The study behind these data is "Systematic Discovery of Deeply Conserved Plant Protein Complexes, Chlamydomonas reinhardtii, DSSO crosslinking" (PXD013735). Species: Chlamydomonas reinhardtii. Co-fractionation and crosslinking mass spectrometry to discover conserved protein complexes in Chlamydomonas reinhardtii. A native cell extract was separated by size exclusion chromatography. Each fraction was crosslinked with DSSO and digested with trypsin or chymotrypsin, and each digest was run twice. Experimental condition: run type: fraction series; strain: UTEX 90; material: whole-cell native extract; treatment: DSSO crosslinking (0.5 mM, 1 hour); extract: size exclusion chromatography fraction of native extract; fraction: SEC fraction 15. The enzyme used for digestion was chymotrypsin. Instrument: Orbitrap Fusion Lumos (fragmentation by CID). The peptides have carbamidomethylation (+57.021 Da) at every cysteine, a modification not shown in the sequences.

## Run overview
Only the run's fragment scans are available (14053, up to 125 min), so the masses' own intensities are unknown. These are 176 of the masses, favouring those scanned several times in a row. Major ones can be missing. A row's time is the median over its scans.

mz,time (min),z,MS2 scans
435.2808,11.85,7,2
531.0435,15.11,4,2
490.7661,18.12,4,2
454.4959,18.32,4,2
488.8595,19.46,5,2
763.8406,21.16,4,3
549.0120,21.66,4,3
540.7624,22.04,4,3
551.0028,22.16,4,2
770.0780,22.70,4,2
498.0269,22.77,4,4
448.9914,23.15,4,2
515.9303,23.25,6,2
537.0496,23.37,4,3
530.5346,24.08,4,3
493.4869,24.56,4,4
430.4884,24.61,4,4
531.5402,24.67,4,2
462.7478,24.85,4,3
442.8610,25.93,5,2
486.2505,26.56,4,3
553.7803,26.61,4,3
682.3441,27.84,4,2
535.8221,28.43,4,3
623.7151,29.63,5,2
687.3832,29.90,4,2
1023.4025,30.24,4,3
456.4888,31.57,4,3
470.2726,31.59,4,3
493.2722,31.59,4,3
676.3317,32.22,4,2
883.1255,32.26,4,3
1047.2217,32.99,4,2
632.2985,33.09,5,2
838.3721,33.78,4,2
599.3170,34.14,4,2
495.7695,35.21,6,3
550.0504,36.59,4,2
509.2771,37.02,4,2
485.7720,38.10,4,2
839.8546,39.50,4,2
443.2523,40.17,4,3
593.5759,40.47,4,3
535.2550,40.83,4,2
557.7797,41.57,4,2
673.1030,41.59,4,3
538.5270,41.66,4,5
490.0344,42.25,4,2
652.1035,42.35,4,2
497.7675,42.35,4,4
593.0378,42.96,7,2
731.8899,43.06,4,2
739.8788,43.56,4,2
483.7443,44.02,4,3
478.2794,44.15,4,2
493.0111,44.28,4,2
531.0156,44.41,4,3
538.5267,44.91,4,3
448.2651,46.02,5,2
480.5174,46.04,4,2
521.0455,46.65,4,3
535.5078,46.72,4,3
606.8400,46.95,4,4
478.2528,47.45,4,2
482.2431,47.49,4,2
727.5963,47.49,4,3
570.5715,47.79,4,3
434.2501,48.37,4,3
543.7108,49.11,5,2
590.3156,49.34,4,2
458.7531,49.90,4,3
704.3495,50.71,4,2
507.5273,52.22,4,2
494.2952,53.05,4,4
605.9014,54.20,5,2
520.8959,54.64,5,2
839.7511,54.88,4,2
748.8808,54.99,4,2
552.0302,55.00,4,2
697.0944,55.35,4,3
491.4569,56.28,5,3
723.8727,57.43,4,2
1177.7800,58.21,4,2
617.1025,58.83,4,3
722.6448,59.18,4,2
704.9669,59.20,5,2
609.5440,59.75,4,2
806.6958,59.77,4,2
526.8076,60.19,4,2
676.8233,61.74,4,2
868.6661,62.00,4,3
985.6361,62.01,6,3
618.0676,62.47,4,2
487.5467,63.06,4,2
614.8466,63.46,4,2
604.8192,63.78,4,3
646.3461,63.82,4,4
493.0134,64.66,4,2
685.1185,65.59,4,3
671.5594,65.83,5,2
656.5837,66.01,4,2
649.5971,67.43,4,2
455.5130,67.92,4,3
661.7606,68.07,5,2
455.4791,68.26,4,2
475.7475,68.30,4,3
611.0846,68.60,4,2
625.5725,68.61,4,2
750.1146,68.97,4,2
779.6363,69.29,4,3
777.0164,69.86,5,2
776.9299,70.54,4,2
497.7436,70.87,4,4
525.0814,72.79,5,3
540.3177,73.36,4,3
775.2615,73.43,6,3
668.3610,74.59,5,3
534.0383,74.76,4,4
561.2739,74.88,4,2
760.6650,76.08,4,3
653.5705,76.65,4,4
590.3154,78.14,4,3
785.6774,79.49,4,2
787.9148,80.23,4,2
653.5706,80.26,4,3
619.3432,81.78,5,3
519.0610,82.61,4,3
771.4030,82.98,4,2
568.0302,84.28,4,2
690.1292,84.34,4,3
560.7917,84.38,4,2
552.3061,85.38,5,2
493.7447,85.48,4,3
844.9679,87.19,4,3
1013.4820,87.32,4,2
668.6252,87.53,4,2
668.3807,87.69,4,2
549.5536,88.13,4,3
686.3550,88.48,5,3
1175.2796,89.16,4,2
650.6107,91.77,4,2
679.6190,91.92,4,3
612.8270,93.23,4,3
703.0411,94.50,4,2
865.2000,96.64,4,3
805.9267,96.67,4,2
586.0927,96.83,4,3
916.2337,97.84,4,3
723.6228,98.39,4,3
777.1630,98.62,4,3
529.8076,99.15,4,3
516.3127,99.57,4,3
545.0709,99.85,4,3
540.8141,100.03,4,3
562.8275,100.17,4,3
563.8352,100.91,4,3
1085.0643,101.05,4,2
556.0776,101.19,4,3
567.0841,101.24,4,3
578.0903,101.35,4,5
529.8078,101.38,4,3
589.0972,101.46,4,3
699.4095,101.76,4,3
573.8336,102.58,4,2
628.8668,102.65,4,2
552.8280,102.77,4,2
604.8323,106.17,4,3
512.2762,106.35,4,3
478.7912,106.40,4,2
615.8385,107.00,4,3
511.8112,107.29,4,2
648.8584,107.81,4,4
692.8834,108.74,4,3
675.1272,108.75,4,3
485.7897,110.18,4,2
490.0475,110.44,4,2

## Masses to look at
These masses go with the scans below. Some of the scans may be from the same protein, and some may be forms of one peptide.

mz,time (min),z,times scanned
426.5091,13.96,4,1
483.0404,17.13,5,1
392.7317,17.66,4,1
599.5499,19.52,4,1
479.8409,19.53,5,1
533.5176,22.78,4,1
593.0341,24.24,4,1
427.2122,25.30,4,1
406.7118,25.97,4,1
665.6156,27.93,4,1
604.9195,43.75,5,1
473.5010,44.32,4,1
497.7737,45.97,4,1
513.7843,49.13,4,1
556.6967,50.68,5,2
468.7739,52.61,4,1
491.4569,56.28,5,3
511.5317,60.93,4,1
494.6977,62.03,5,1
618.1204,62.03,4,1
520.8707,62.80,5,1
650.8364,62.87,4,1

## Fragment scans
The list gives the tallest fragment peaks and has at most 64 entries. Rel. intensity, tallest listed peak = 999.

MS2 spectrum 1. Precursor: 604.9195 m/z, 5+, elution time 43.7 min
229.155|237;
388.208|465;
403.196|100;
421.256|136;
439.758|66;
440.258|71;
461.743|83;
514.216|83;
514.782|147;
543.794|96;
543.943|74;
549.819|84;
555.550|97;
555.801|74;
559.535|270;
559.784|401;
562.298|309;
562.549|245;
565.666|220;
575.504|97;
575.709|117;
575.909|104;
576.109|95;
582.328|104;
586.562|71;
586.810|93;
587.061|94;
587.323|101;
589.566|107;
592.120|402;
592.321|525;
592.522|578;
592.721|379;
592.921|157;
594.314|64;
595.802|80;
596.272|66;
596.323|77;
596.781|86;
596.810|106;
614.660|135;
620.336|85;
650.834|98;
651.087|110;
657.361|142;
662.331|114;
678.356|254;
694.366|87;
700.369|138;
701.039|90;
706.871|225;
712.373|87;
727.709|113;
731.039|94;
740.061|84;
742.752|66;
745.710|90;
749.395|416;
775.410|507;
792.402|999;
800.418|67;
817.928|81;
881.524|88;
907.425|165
Ion assignments: 421.256 -> y3 +VRF; 678.356 -> y6 +GAE; 775.410 -> y7 +P; 388.208 -> y7 2+; 461.743 -> y8 2+ +F; 727.709 -> y19 3+; 712.373 -> b7; 586.810 -> b11 2+; 543.943 -> b15 3+; 614.660 -> b17 3+ +IV; 657.361 -> b18 3+ +K; 700.369 -> b19 3+ +E; 749.395 -> b20 3+ +F; 694.366 -> b7-H2O; 592.120 -> parent-CH4SO 5+; 592.321 -> parent-CH4SO 5+ isotope; 592.522 -> parent-CH4SO 5+ 2nd isotope; 592.721 -> parent-CH4SO 5+ 3rd isotope
Peptide matches:
1) ARENAGIKGKM(+15.99)GREDIVKEFPGAEVRF (90%)

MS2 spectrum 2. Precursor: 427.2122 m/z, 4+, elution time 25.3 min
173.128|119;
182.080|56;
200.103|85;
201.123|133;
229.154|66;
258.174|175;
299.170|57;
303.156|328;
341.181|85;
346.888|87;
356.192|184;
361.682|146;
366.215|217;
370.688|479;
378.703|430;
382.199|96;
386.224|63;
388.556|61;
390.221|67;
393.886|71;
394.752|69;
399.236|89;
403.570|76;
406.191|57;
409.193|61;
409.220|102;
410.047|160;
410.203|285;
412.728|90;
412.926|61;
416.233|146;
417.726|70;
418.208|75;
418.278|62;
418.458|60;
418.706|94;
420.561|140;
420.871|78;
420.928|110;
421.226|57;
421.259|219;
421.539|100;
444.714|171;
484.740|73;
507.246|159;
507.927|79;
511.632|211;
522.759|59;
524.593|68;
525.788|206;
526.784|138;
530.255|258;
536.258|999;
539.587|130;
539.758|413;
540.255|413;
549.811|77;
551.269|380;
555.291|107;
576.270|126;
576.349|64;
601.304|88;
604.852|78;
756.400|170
Ion assignments: 409.193 -> y7 2+; 444.714 -> y8 2+ +A; 522.759 -> y10 2+ +GV; 406.191 -> y12 3+ +N(+0.98)G; 507.246 -> y14 3+ +RF; 536.258 -> y15 3+ +S; 303.156 -> b5 2+; 551.269 -> b11 2+
Peptide matches:
1) VSRFN(+0.98)GGVAPDHSKSF (85%)
2) VSR(+0.98)FNGGVAPDHSKSF (5%)

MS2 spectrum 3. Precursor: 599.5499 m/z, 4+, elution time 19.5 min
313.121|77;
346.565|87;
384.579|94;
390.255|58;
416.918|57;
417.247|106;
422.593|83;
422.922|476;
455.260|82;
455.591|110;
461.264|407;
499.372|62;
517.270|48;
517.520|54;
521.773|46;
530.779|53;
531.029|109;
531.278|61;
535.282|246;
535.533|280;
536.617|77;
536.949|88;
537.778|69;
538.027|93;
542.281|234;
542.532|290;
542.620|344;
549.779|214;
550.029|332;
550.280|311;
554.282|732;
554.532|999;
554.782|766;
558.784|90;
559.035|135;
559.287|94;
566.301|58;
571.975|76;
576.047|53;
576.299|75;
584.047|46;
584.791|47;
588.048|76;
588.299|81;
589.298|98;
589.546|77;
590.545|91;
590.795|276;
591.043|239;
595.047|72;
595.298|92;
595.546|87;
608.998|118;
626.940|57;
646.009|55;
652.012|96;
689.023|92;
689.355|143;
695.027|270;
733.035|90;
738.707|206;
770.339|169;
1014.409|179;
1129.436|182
Ion assignments: 313.121 -> y2 +MY; 770.339 -> y6; 1014.409 -> y8 +ED; 1129.436 -> y9 +D; 346.565 -> b8 3+; 384.579 -> b9 3+ +N; 422.922 -> b10 3+ +D; 461.264 -> b11 3+ +D; 542.620 -> b13 3+ +ED; 566.301 -> b14 3+ +A; 608.998 -> b15 3+ +K; 652.012 -> b16 3+ +E; 695.027 -> b17 3+ +E; 738.707 -> b18 3+ +M; 595.047 -> parent-H2O 4+; 595.298 -> parent-NH3 4+; 542.281 -> internal RRND; 595.546 -> parent-NH3 4+ isotope
Peptide matches:
1) RIVISRRRNDDEDAKEEMY (99%)

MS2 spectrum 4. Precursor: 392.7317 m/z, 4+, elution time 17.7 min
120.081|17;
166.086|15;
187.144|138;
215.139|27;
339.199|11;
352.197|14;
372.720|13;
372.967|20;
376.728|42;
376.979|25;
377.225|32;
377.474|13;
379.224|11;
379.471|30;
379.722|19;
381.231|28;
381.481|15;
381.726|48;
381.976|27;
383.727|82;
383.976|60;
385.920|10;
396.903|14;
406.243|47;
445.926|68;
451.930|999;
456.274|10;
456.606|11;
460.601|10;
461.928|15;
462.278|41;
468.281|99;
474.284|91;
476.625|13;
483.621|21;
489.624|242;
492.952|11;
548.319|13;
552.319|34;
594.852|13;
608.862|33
Ion assignments: 166.086 -> y1 +F; 608.862 -> y10 2+; 406.243 -> y10 3+; 451.930 -> y11 3+ +H; 339.199 -> y11 4+; 489.624 -> y12 3+ +I; 215.139 -> b2 +TI; 352.197 -> b3 +H; 552.319 -> b5 +LS; 468.281 -> b12 3+; 187.144 -> a2; 120.081 -> imm. F
Peptide matches:
1) TIHLSKRLHKTSF (90%)

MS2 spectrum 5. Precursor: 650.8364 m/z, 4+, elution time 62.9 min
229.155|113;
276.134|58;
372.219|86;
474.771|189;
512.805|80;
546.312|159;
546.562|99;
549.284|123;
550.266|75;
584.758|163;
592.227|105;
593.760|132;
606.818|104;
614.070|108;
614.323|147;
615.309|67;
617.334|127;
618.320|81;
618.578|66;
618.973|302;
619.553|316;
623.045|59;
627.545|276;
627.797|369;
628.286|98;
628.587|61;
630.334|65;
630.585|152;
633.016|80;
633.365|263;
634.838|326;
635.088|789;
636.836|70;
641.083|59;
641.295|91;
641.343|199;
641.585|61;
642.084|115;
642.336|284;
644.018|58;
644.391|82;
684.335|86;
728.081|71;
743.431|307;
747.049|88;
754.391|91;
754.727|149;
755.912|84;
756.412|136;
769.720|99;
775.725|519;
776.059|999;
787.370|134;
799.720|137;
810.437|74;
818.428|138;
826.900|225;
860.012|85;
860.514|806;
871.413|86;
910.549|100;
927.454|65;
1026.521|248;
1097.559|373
Ion assignments: 474.771 -> y9 2+; 617.334 -> y12 2+ +IGD; 775.725 -> y21 3+; 614.070 -> y22 4+ +K; 684.335 -> b11 2+; 826.900 -> b14 2+ +IGD; 818.428 -> b22 3+; 634.838 -> parent-CH4SO 4+; 614.323 -> y22 4+ isotope; 635.088 -> parent-CH4SO 4+ isotope; 776.059 -> y21 3+ isotope
Peptide matches:
1) FKSSREELM(+15.99)KDIGDLSKKISGSE (60%)

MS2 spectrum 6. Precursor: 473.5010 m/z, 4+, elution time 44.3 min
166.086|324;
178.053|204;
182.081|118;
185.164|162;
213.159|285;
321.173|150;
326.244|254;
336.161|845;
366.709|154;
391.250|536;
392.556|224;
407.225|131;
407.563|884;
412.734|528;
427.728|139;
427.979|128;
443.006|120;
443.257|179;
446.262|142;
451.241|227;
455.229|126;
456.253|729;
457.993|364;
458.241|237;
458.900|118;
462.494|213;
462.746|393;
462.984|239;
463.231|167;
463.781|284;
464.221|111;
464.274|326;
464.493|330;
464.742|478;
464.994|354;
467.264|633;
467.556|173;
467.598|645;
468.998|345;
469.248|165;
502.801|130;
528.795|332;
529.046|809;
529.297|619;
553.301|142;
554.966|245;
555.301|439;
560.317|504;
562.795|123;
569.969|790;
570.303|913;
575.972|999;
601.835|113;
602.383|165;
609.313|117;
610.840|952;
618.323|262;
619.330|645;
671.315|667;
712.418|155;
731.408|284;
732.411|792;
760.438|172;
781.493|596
Ion assignments: 166.086 -> y1 +F; 671.315 -> y6; 336.161 -> y6 2+; 446.262 -> b7 2+; 502.801 -> b8 2+ +I; 560.317 -> b9 2+ +D; 610.840 -> b10 2+ +T; 407.563 -> b10 3+; 575.972 -> b15 3+; 601.835 -> b10-H2O 2+; 468.998 -> parent-H2O 4+; 469.248 -> parent-NH3 4+
Peptide matches:
1) KEHRINIIDTPGHVDF (90%)

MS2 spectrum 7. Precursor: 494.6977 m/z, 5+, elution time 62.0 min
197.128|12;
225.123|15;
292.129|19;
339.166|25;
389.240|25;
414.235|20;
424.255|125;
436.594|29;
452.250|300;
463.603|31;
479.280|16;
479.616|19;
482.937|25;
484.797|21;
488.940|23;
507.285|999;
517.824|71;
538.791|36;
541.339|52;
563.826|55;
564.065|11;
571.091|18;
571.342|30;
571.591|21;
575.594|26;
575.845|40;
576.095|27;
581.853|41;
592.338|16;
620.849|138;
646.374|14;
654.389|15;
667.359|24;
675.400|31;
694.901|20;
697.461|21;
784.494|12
Ion assignments: 517.824 -> y9 2+; 581.853 -> y10 2+ +Q; 646.374 -> y11 2+ +E; 694.901 -> y12 2+ +P; 463.603 -> y12 3+; 484.797 -> b10 2+; 541.339 -> b11 2+ +L; 654.389 -> b13 2+ +PE; 436.594 -> b13 3+; 479.280 -> b14 3+ +Q; 479.616 -> b14 3+ isotope
Peptide matches:
1) GISKVLGKGQLPEQPVVVKAKFF (60%)

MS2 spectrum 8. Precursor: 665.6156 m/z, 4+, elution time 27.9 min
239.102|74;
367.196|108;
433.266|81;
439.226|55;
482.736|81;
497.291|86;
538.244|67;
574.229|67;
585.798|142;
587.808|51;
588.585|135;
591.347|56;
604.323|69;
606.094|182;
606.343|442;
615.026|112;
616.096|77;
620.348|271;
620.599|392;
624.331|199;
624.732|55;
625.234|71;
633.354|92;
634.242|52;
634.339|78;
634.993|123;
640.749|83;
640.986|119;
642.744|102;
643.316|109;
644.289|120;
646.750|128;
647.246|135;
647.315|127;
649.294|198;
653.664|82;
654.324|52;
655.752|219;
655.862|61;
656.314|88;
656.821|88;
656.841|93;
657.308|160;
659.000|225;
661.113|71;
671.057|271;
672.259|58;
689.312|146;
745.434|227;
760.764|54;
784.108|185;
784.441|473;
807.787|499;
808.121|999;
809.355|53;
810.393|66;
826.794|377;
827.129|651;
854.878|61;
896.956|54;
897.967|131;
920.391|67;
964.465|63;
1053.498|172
Ion assignments: 239.102 -> y2 +GY; 649.294 -> y8; 585.798 -> y14 2+; 656.841 -> y16 2+ +AA; 897.967 -> y21 2+; 433.266 -> b8 2+; 745.434 -> b15 2+; 497.291 -> b15 3+; 591.347 -> b18 3+ +PGK; 615.026 -> b19 3+ +A; 671.057 -> b21 3+ +PA; 784.108 -> b26 3+; 807.787 -> b27 3+ +A; 826.794 -> b28 3+ +G; 661.113 -> parent-H2O 4+; 784.441 -> b26 3+ isotope; 808.121 -> b27 3+ isotope; 827.129 -> b28 3+ isotope
Peptide matches:
1) RLAPADKLPSRAAAAPGKAPAPGGGAAGY (90%)

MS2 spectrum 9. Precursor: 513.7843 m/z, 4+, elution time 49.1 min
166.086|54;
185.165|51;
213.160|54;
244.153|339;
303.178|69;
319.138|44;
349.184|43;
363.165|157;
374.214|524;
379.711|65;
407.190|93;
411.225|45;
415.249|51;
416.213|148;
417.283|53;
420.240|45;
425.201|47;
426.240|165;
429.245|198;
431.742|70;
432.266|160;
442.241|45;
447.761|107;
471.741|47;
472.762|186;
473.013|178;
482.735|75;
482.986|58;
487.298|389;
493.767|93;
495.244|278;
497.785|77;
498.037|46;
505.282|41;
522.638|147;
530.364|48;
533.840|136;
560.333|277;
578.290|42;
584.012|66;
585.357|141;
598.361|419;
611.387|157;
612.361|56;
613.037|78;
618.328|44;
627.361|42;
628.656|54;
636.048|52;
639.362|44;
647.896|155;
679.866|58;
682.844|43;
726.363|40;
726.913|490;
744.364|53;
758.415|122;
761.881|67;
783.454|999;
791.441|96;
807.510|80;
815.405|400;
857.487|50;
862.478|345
Ion assignments: 417.283 -> y4; 530.364 -> y5 +L; 618.328 -> b12 2+; 682.844 -> b13 2+ +E; 726.363 -> b14 2+ +S; 761.881 -> b15 2+ +A; 497.785 -> parent-CH4SO 4+; 498.037 -> parent-CH4SO 4+ isotope
Peptide matches:
1) AGAKVKELYGM(+15.99)AESALAKAK (90%)

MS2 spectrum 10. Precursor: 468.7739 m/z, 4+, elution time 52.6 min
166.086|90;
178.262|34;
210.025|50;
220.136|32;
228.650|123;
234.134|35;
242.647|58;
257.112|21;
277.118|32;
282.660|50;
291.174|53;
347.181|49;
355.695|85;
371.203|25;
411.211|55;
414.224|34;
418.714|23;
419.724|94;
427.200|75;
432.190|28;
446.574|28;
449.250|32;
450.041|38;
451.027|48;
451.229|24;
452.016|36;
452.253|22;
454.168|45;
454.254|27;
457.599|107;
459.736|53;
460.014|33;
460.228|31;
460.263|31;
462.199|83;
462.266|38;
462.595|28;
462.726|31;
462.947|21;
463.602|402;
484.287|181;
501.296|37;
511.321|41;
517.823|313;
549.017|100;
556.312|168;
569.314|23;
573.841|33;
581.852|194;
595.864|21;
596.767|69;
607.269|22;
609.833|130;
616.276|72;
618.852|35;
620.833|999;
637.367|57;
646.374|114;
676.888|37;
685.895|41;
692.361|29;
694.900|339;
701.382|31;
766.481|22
Ion assignments: 166.086 -> y1 +F; 517.823 -> y9 2+; 581.852 -> y10 2+ +Q; 646.374 -> y11 2+ +E; 694.900 -> y12 2+ +P; 463.602 -> y12 3+; 501.296 -> y13 3+ +L; 371.203 -> b4; 484.287 -> b5 +L; 242.647 -> b5 2+; 291.174 -> b6 2+ +P; 355.695 -> b7 2+ +E; 419.724 -> b8 2+ +Q; 637.367 -> y11-H2O 2+; 685.895 -> y12-H2O 2+; 234.134 -> b5-NH3 2+; 282.660 -> b6-NH3 2+; 347.181 -> b7-NH3 2+; 411.211 -> b8-NH3 2+; 459.736 -> b9-NH3 2+
Peptide matches:
1) GKGQLPEQPVVVKAKFF (90%)

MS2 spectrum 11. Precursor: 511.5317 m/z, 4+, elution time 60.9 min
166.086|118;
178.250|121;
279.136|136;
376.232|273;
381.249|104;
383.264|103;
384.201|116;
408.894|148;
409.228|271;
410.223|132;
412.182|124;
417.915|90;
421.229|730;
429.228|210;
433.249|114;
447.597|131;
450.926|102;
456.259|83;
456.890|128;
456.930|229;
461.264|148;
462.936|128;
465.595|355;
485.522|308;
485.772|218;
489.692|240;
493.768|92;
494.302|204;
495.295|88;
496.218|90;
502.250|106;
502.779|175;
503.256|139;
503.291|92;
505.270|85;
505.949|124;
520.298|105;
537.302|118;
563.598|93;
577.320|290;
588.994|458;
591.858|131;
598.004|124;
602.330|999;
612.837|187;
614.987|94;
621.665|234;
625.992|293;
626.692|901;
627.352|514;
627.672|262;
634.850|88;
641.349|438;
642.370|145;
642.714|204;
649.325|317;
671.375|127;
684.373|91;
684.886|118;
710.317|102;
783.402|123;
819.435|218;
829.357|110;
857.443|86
Ion assignments: 279.136 -> y2 +IM(+15.99); 819.435 -> y7; 410.223 -> y7 2+; 577.320 -> b10 2+; 612.837 -> b11 2+ +A; 408.894 -> b11 3+; 641.349 -> b12 2+ +G; 465.595 -> b13 3+ +I; 588.994 -> b16 3+ +DRV; 626.692 -> b17 3+ +I; 493.768 -> y9-NH3 2+; 671.375 -> y12-NH3 2+
Peptide matches:
1) RGEQVDKINLAGIDRVIM(+15.99) (55%)
2) NGLHAVARAGGGATAIARHRS (15%)

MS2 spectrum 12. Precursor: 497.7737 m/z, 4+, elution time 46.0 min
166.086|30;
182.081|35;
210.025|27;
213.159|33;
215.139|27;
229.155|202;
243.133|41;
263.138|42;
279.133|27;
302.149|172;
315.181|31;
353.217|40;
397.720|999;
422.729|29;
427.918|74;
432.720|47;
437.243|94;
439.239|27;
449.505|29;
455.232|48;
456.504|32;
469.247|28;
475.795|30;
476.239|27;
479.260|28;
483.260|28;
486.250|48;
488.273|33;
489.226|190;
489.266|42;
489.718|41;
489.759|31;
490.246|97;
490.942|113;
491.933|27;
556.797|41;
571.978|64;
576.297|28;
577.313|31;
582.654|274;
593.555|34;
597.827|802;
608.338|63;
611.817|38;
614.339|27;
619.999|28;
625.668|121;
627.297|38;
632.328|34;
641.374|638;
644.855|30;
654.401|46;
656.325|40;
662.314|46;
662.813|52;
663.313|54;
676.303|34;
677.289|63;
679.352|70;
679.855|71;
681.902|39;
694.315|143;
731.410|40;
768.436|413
Ion assignments: 166.086 -> y1 +F; 397.720 -> y6 2+; 455.232 -> y7 2+ +D; 576.297 -> y9 2+ +IE; 611.817 -> y10 2+ +A; 483.260 -> y12 3+ +PK; 582.654 -> y15 3+ +ARA; 437.243 -> y15 4+; 625.668 -> y16 3+ +E; 243.133 -> b2 +LE; 475.795 -> b9 2+; 597.827 -> b11 2+ +ED; 608.338 -> b16 3+; 215.139 -> a2
Peptide matches:
1) LEARAPKAIEDAKRCLF (99%)

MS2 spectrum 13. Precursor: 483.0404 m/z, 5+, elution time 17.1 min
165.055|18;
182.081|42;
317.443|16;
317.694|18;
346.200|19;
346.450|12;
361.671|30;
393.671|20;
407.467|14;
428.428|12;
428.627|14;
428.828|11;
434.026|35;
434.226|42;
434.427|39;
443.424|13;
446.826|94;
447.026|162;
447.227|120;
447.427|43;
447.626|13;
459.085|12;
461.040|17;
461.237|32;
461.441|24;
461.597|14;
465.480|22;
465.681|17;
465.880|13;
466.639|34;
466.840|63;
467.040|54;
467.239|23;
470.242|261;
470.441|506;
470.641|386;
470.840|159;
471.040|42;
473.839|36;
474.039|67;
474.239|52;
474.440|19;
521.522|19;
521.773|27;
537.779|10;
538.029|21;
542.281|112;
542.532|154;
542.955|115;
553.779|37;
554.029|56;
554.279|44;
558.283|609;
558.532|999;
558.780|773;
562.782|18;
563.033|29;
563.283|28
Ion assignments: 182.081 -> y1 +Y; 393.671 -> y6 2+; 361.671 -> y6-CH4SO 2+; 470.242 -> parent-CH4SO 5+; 470.441 -> parent-CH4SO 5+ isotope; 470.641 -> parent-CH4SO 5+ 2nd isotope; 470.840 -> parent-CH4SO 5+ 3rd isotope
Peptide matches:
1) RIVISRRRNDDEDAKEEM(+15.99)Y (60%)

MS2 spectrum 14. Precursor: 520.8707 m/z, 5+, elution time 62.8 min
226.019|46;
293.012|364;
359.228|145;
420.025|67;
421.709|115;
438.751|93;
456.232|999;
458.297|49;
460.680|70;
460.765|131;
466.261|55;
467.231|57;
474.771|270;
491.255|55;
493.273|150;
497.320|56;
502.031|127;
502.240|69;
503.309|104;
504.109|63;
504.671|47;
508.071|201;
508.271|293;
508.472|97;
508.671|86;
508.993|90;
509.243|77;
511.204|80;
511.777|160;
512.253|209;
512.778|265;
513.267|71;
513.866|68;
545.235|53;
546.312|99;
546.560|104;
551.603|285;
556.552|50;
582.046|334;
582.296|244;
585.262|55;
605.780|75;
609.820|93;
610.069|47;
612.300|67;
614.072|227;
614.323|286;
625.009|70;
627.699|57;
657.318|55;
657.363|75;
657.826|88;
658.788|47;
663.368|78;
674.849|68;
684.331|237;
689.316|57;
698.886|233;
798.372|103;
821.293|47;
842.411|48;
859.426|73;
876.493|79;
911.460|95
Ion assignments: 474.771 -> y9 2+; 674.849 -> y13 2+; 684.331 -> b11 2+; 513.267 -> b13 3+ +IG; 551.603 -> b14 3+ +D; 466.261 -> y9-NH3 2+; 508.071 -> parent-CH4SO 5+; 508.271 -> parent-CH4SO 5+ isotope; 508.472 -> parent-CH4SO 5+ 2nd isotope; 508.671 -> parent-CH4SO 5+ 3rd isotope
Peptide matches:
1) FKSSREELM(+15.99)KDIGDLSKKISGSE (60%)

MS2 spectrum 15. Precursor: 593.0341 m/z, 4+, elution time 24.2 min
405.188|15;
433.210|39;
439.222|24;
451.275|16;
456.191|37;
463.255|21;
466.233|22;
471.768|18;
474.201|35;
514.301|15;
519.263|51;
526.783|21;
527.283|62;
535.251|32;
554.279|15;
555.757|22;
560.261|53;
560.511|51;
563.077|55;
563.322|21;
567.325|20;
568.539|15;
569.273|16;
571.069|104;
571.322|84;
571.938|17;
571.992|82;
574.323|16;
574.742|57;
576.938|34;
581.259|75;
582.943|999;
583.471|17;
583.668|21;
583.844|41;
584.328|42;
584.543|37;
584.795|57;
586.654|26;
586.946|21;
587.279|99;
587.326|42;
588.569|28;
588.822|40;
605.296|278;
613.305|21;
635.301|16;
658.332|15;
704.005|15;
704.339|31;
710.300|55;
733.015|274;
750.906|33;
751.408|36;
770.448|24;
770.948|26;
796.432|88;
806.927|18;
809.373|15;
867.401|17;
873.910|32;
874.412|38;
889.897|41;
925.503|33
Ion assignments: 466.233 -> y4; 581.259 -> b4; 710.300 -> b5 +E; 809.373 -> b6 +V; 405.188 -> b6 2+; 874.412 -> b14 2+; 635.301 -> b16 3+ +GV; 605.296 -> y6-NH3
Peptide matches:
1) RYNM(+15.99)EVRQHAFNANGVSNVF (75%)

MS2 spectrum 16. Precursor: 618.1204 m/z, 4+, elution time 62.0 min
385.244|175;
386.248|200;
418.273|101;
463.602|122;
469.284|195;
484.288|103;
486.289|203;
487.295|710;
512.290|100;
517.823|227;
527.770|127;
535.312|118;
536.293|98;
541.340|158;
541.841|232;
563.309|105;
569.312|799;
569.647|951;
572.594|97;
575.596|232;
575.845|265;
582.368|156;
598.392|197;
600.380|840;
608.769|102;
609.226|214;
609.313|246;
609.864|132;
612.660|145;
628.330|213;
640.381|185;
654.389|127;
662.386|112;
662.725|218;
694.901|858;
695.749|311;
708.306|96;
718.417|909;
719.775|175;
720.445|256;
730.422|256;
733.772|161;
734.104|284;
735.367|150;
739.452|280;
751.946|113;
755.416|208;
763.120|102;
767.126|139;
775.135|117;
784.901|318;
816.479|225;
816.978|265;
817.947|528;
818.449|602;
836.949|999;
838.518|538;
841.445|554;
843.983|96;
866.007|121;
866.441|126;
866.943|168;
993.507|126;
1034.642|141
Compared with scan 10, the neutral mass is about 597.39 Da heavier. Recurring here: scan 10's y9 2+, y12 2+ and y12 3+. Moved by the same mass, divided by the ion's charge: that scan's b5 2+ to 541.340 (b11 2+ here), b7 2+ to 654.389 (b13 2+ here), b8 2+ to 718.417 (b14 2+ here).
Ion assignments: 512.290 -> y4; 640.381 -> y5 +K; 739.452 -> y6 +V; 838.518 -> y7 +V; 1034.642 -> y9 +PV; 517.823 -> y9 2+; 694.901 -> y12 2+ +PEQ; 463.602 -> y12 3+; 843.983 -> y15 2+ +GQL; 662.386 -> y18 3+ +LGK; 767.126 -> y21 3+ +SKV; 575.596 -> y21 4+; 598.392 -> b6; 541.340 -> b11 2+; 654.389 -> b13 2+ +PE; 718.417 -> b14 2+ +Q; 816.479 -> b16 2+ +PV; 866.007 -> b17 2+ +V; 719.775 -> b21 3+; 575.845 -> y21 4+ isotope; 662.725 -> y18 3+ isotope; 816.978 -> b16 2+ isotope
Peptide matches:
1) GISKVLGKGQLPEQPVVVKAKFF (99%)

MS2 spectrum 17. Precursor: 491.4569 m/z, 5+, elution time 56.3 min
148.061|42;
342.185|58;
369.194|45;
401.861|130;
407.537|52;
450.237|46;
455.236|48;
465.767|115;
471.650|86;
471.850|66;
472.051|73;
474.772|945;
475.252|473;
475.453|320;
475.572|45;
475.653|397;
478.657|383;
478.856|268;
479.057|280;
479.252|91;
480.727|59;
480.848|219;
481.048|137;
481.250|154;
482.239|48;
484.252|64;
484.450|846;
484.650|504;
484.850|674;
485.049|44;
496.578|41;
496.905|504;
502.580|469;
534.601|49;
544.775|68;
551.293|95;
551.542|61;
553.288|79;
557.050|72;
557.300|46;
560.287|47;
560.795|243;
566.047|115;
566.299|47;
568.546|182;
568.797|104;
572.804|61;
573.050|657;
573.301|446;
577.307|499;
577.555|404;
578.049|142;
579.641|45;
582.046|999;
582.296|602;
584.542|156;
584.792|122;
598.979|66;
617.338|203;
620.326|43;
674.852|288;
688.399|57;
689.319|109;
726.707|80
Ion assignments: 148.061 -> y1 +E; 620.326 -> y6; 474.772 -> y9 2+ +LSK; 560.795 -> y11 2+ +GD; 617.338 -> y12 2+ +I; 674.852 -> y13 2+ +D; 450.237 -> y13 3+; 579.641 -> y16 3+ +LM(+15.99)K; 553.288 -> b9 2+; 369.194 -> b9 3+; 407.537 -> b10 3+ +D; 502.580 -> b13 3+ +IGD; 465.767 -> y9-H2O 2+; 480.727 -> b8-NH3 2+; 544.775 -> b9-NH3 2+; 478.657 -> parent-CH4SO 5+; 478.856 -> parent-CH4SO 5+ isotope; 479.057 -> parent-CH4SO 5+ 2nd isotope
Peptide matches:
1) KSSREELM(+15.99)KDIGDLSKKISGSE (90%)

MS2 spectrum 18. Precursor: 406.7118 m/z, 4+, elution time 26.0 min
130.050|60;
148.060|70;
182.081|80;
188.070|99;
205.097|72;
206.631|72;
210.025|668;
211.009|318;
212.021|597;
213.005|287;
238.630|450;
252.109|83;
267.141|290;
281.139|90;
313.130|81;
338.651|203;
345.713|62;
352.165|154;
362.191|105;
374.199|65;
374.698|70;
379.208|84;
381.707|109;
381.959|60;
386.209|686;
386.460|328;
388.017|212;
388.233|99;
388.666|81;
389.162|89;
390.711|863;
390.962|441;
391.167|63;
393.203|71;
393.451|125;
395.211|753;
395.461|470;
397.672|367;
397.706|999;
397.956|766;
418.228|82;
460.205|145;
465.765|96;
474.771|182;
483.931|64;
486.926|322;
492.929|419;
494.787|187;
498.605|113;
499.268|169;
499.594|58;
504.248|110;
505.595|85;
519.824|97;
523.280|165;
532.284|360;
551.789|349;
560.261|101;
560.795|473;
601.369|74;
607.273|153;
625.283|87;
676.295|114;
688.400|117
Against scan 17, this peptide measures about 829.43 Da lighter. Recurring here: that scan's y1, y9 2+ and y11 2+.
Ion assignments: 148.060 -> y1 +E; 418.228 -> y8 2+; 474.771 -> y9 2+ +L; 532.284 -> y10 2+ +D; 560.795 -> y11 2+ +G; 374.199 -> y11 3+; 391.167 -> b3 +M(+15.99)KD; 504.248 -> b4 +I; 281.139 -> b5 2+ +G; 676.295 -> b6 +D; 338.651 -> b6 2+; 492.929 -> b14 3+; 130.050 -> y1-H2O; 465.765 -> y9-H2O 2+; 523.280 -> y10-H2O 2+; 551.789 -> y11-H2O 2+; 390.711 -> parent-CH4SO 4+; 390.962 -> parent-CH4SO 4+ isotope
Peptide matches:
1) M(+15.99)KDIGDLSKKISGSE (90%)

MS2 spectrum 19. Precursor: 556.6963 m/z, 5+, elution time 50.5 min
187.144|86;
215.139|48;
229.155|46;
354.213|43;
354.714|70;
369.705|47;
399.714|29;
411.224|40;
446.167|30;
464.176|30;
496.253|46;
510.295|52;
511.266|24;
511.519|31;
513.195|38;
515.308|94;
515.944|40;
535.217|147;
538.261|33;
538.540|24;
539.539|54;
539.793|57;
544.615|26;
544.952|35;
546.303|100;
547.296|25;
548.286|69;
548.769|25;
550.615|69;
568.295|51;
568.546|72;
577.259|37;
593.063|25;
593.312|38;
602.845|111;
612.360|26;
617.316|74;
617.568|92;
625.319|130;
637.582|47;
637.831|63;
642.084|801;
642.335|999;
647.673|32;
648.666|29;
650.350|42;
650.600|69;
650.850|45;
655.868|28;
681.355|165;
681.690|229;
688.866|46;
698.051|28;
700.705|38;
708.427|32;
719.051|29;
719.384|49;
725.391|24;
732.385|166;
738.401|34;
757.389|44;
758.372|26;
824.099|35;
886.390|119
Ion assignments: 411.224 -> y3 +TKY; 510.295 -> y4 +V; 625.319 -> y5 +D; 738.401 -> y6 +I; 369.705 -> y6 2+; 215.139 -> b2 +TL; 681.355 -> b20 3+; 719.051 -> b21 3+ +I; 757.389 -> b22 3+ +D; 824.099 -> b24 3+ +VT; 548.769 -> b10-NH3 2+; 187.144 -> a2; 681.690 -> b20 3+ isotope; 719.384 -> b21 3+ isotope
Peptide matches:
1) TLVGEEAREQAAKDKSSAAVIDVTKY (60%)

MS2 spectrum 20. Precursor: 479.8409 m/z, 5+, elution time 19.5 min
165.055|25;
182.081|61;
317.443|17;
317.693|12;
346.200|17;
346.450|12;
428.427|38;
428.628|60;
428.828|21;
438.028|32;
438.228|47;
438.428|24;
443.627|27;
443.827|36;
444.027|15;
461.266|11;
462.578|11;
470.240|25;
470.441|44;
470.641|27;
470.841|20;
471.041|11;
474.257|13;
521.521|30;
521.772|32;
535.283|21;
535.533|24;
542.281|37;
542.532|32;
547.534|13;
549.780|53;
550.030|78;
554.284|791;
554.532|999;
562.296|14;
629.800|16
Ion assignments: 182.081 -> y1 +Y; 461.266 -> b11 3+
Peptide matches:
1) RIVISRRRNDDEDAKEEMY (60%)

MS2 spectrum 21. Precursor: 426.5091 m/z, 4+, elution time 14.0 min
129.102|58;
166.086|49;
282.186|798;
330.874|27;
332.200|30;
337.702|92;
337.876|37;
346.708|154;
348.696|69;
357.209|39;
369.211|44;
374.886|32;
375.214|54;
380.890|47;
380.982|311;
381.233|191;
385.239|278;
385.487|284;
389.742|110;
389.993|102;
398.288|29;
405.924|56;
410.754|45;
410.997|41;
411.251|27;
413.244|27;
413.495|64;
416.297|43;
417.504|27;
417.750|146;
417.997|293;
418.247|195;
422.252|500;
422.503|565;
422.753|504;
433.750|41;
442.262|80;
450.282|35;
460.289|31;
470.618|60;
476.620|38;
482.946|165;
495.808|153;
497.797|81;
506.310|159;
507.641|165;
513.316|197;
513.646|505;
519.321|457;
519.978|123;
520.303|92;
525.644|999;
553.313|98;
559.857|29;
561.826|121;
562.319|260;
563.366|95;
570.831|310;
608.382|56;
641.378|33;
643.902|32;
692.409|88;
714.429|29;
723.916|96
Ion assignments: 166.086 -> y1 +F; 450.282 -> y3 +RK; 563.366 -> y4 +I; 282.186 -> y4 2+; 692.409 -> y5 +E; 346.708 -> y5 2+; 410.754 -> y6 2+ +K; 460.289 -> y7 2+ +V; 495.808 -> y8 2+ +A; 330.874 -> y8 3+; 559.857 -> y9 2+ +K; 608.382 -> y10 2+ +P; 405.924 -> y10 3+; 643.902 -> y11 2+ +A; 723.916 -> y12 2+ +C; 482.946 -> y12 3+; 525.644 -> y13 3+ +K; 129.102 -> b2 2+ +KK; 357.209 -> b6 2+; 442.262 -> b8 2+ +AV; 506.310 -> b9 2+ +K; 337.876 -> b9 3+; 570.831 -> b10 2+ +E; 380.890 -> b10 3+; 470.618 -> b12 3+ +IR; 513.316 -> b13 3+ +K; 337.702 -> y5-H2O 2+; 348.696 -> b6-NH3 2+; 433.750 -> b8-NH3 2+; 497.797 -> b9-NH3 2+; 561.826 -> b10-H2O 2+; 562.319 -> b10-NH3 2+; 422.252 -> parent-NH3 4+; 398.288 -> internal IRK; 422.503 -> parent-NH3 4+ isotope; 422.753 -> parent-NH3 4+ 2nd isotope
Peptide matches:
1) KKCAPKAVKEIRKF (99%)

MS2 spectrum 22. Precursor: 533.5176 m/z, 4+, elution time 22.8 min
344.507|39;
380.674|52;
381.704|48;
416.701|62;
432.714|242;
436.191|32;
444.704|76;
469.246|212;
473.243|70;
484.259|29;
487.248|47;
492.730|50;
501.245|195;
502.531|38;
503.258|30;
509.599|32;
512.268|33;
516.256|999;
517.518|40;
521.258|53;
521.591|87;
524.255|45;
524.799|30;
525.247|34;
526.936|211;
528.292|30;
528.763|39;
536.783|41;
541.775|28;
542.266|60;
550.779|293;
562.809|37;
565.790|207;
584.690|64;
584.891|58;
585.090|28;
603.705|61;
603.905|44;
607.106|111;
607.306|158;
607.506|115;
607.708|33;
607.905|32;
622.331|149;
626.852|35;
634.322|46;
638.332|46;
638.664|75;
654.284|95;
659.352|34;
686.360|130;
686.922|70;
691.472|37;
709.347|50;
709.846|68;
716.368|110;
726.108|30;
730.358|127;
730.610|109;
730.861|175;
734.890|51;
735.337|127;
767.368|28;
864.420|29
Ion assignments: 381.704 -> y6 2+; 516.256 -> y9 2+ +PGD; 344.507 -> y9 3+; 565.790 -> y10 2+ +V; 622.331 -> y11 2+ +L; 686.360 -> y12 2+ +Q; 638.332 -> y16 3+; 380.674 -> b6 2+; 444.704 -> b7 2+ +Q; 501.245 -> b8 2+ +L; 550.779 -> b9 2+ +V; 484.259 -> y9-CH4SO 2+; 436.191 -> b7-NH3 2+; 492.730 -> b8-NH3 2+; 541.775 -> b9-H2O 2+; 542.266 -> b9-NH3 2+; 517.518 -> parent-CH4SO 4+; 638.664 -> y16 3+ isotope
Peptide matches:
1) AM(+15.99)RQQEQLVPGDNGRM(+15.99)RL (90%)

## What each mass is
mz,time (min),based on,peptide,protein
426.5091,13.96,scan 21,KKCAPKAVKEIRKF,RPL31
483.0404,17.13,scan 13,RIVISRRRNDDEDAKEEM(+15.99)Y (uncertain),"RPL31, if the peptide is right"
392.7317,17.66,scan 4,TIHLSKRLHKTSF,RPL31
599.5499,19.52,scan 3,RIVISRRRNDDEDAKEEMY,RPL31
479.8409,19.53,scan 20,RIVISRRRNDDEDAKEEMY (uncertain),"RPL31, if the peptide is right"
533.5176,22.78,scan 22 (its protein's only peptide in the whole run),AM(+15.99)RQQEQLVPGDNGRM(+15.99)RL,NADH:ubiquinone reductase (non-electrogenic) (A0A2K3DS00) (rests on one peptide)
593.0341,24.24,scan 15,RYNM(+15.99)EVRQHAFNANGVSNVF (uncertain),"tRNA (uracil(54)-C(5))-methyltransferase (A0A2K3E624), if the peptide is right"
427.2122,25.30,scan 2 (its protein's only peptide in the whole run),VSRFN(+0.98)GGVAPDHSKSF (site uncertain),Crossover junction endonuclease MUS81-like HHH domain-containing protein (A0A2K3DDZ0) (rests on one peptide)
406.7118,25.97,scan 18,M(+15.99)KDIGDLSKKISGSE,Cyanobacterial aminoacyl-tRNA synthetase CAAD domain-containing protein (A0A2K3DRS1)
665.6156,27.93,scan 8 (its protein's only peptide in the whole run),RLAPADKLPSRAAAAPGKAPAPGGGAAGY,Uncharacterized protein (A0A2K3CS95) (rests on one peptide)
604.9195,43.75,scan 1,ARENAGIKGKM(+15.99)GREDIVKEFPGAEVRF,"Divinyl chlorophyllide a 8-vinyl-reductase, chloroplastic (A8HMQ3)"
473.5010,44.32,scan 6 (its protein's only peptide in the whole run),KEHRINIIDTPGHVDF,"Elongation factor G, chloroplastic (A0A2K3E076) (rests on one peptide)"
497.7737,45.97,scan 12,LEARAPKAIEDAKRCLF,Ribosome production factor 2 homolog (A8IWU0)
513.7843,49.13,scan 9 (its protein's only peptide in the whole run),AGAKVKELYGM(+15.99)AESALAKAK,Uncharacterized protein (A0A2K3D6A0) (rests on one peptide)
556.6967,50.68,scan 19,TLVGEEAREQAAKDKSSAAVIDVTKY (uncertain),"Large ribosomal subunit protein uL15/eL18 domain-containing protein (A8I2T0), if the peptide is right"
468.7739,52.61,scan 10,GKGQLPEQPVVVKAKFF,Large ribosomal subunit protein uL15/eL18 domain-containing protein (A8I2T0)
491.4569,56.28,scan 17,KSSREELM(+15.99)KDIGDLSKKISGSE,Cyanobacterial aminoacyl-tRNA synthetase CAAD domain-containing protein (A0A2K3DRS1)
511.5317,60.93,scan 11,RGEQVDKINLAGIDRVIM(+15.99) (uncertain),"Ribosome production factor 2 homolog (A8IWU0), if the peptide is right"
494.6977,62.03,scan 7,GISKVLGKGQLPEQPVVVKAKFF (uncertain),"Large ribosomal subunit protein uL15/eL18 domain-containing protein (A8I2T0), if the peptide is right"
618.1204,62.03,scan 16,GISKVLGKGQLPEQPVVVKAKFF,Large ribosomal subunit protein uL15/eL18 domain-containing protein (A8I2T0)
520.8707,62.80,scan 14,FKSSREELM(+15.99)KDIGDLSKKISGSE (uncertain),"Cyanobacterial aminoacyl-tRNA synthetase CAAD domain-containing protein (A0A2K3DRS1), if the peptide is right"
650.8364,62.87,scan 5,FKSSREELM(+15.99)KDIGDLSKKISGSE (uncertain),"Cyanobacterial aminoacyl-tRNA synthetase CAAD domain-containing protein (A0A2K3DRS1), if the peptide is right"

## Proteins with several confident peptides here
- Scans 3, 4 and 21: 3 peptides of Large ribosomal subunit protein eL31 (RPL31, P45841). These scans cover residues 17-43 and 76-94 of its 116 residues. Scans 13 and 20 may belong here too.
- Scans 10 and 16: 2 peptides of Large ribosomal subunit protein uL15/eL18 domain-containing protein (CHLRE_02g115200v5, A8I2T0). These scans cover residues 106-128 of its 147 residues. Scans 7 and 19 may belong here too.
- Scans 17 and 18: 2 peptides of Cyanobacterial aminoacyl-tRNA synthetase CAAD domain-containing protein (CHLRE_05g233950v5, A0A2K3DRS1). These scans cover residues 123-144 of its 144 residues. Scans 5 and 14 may belong here too.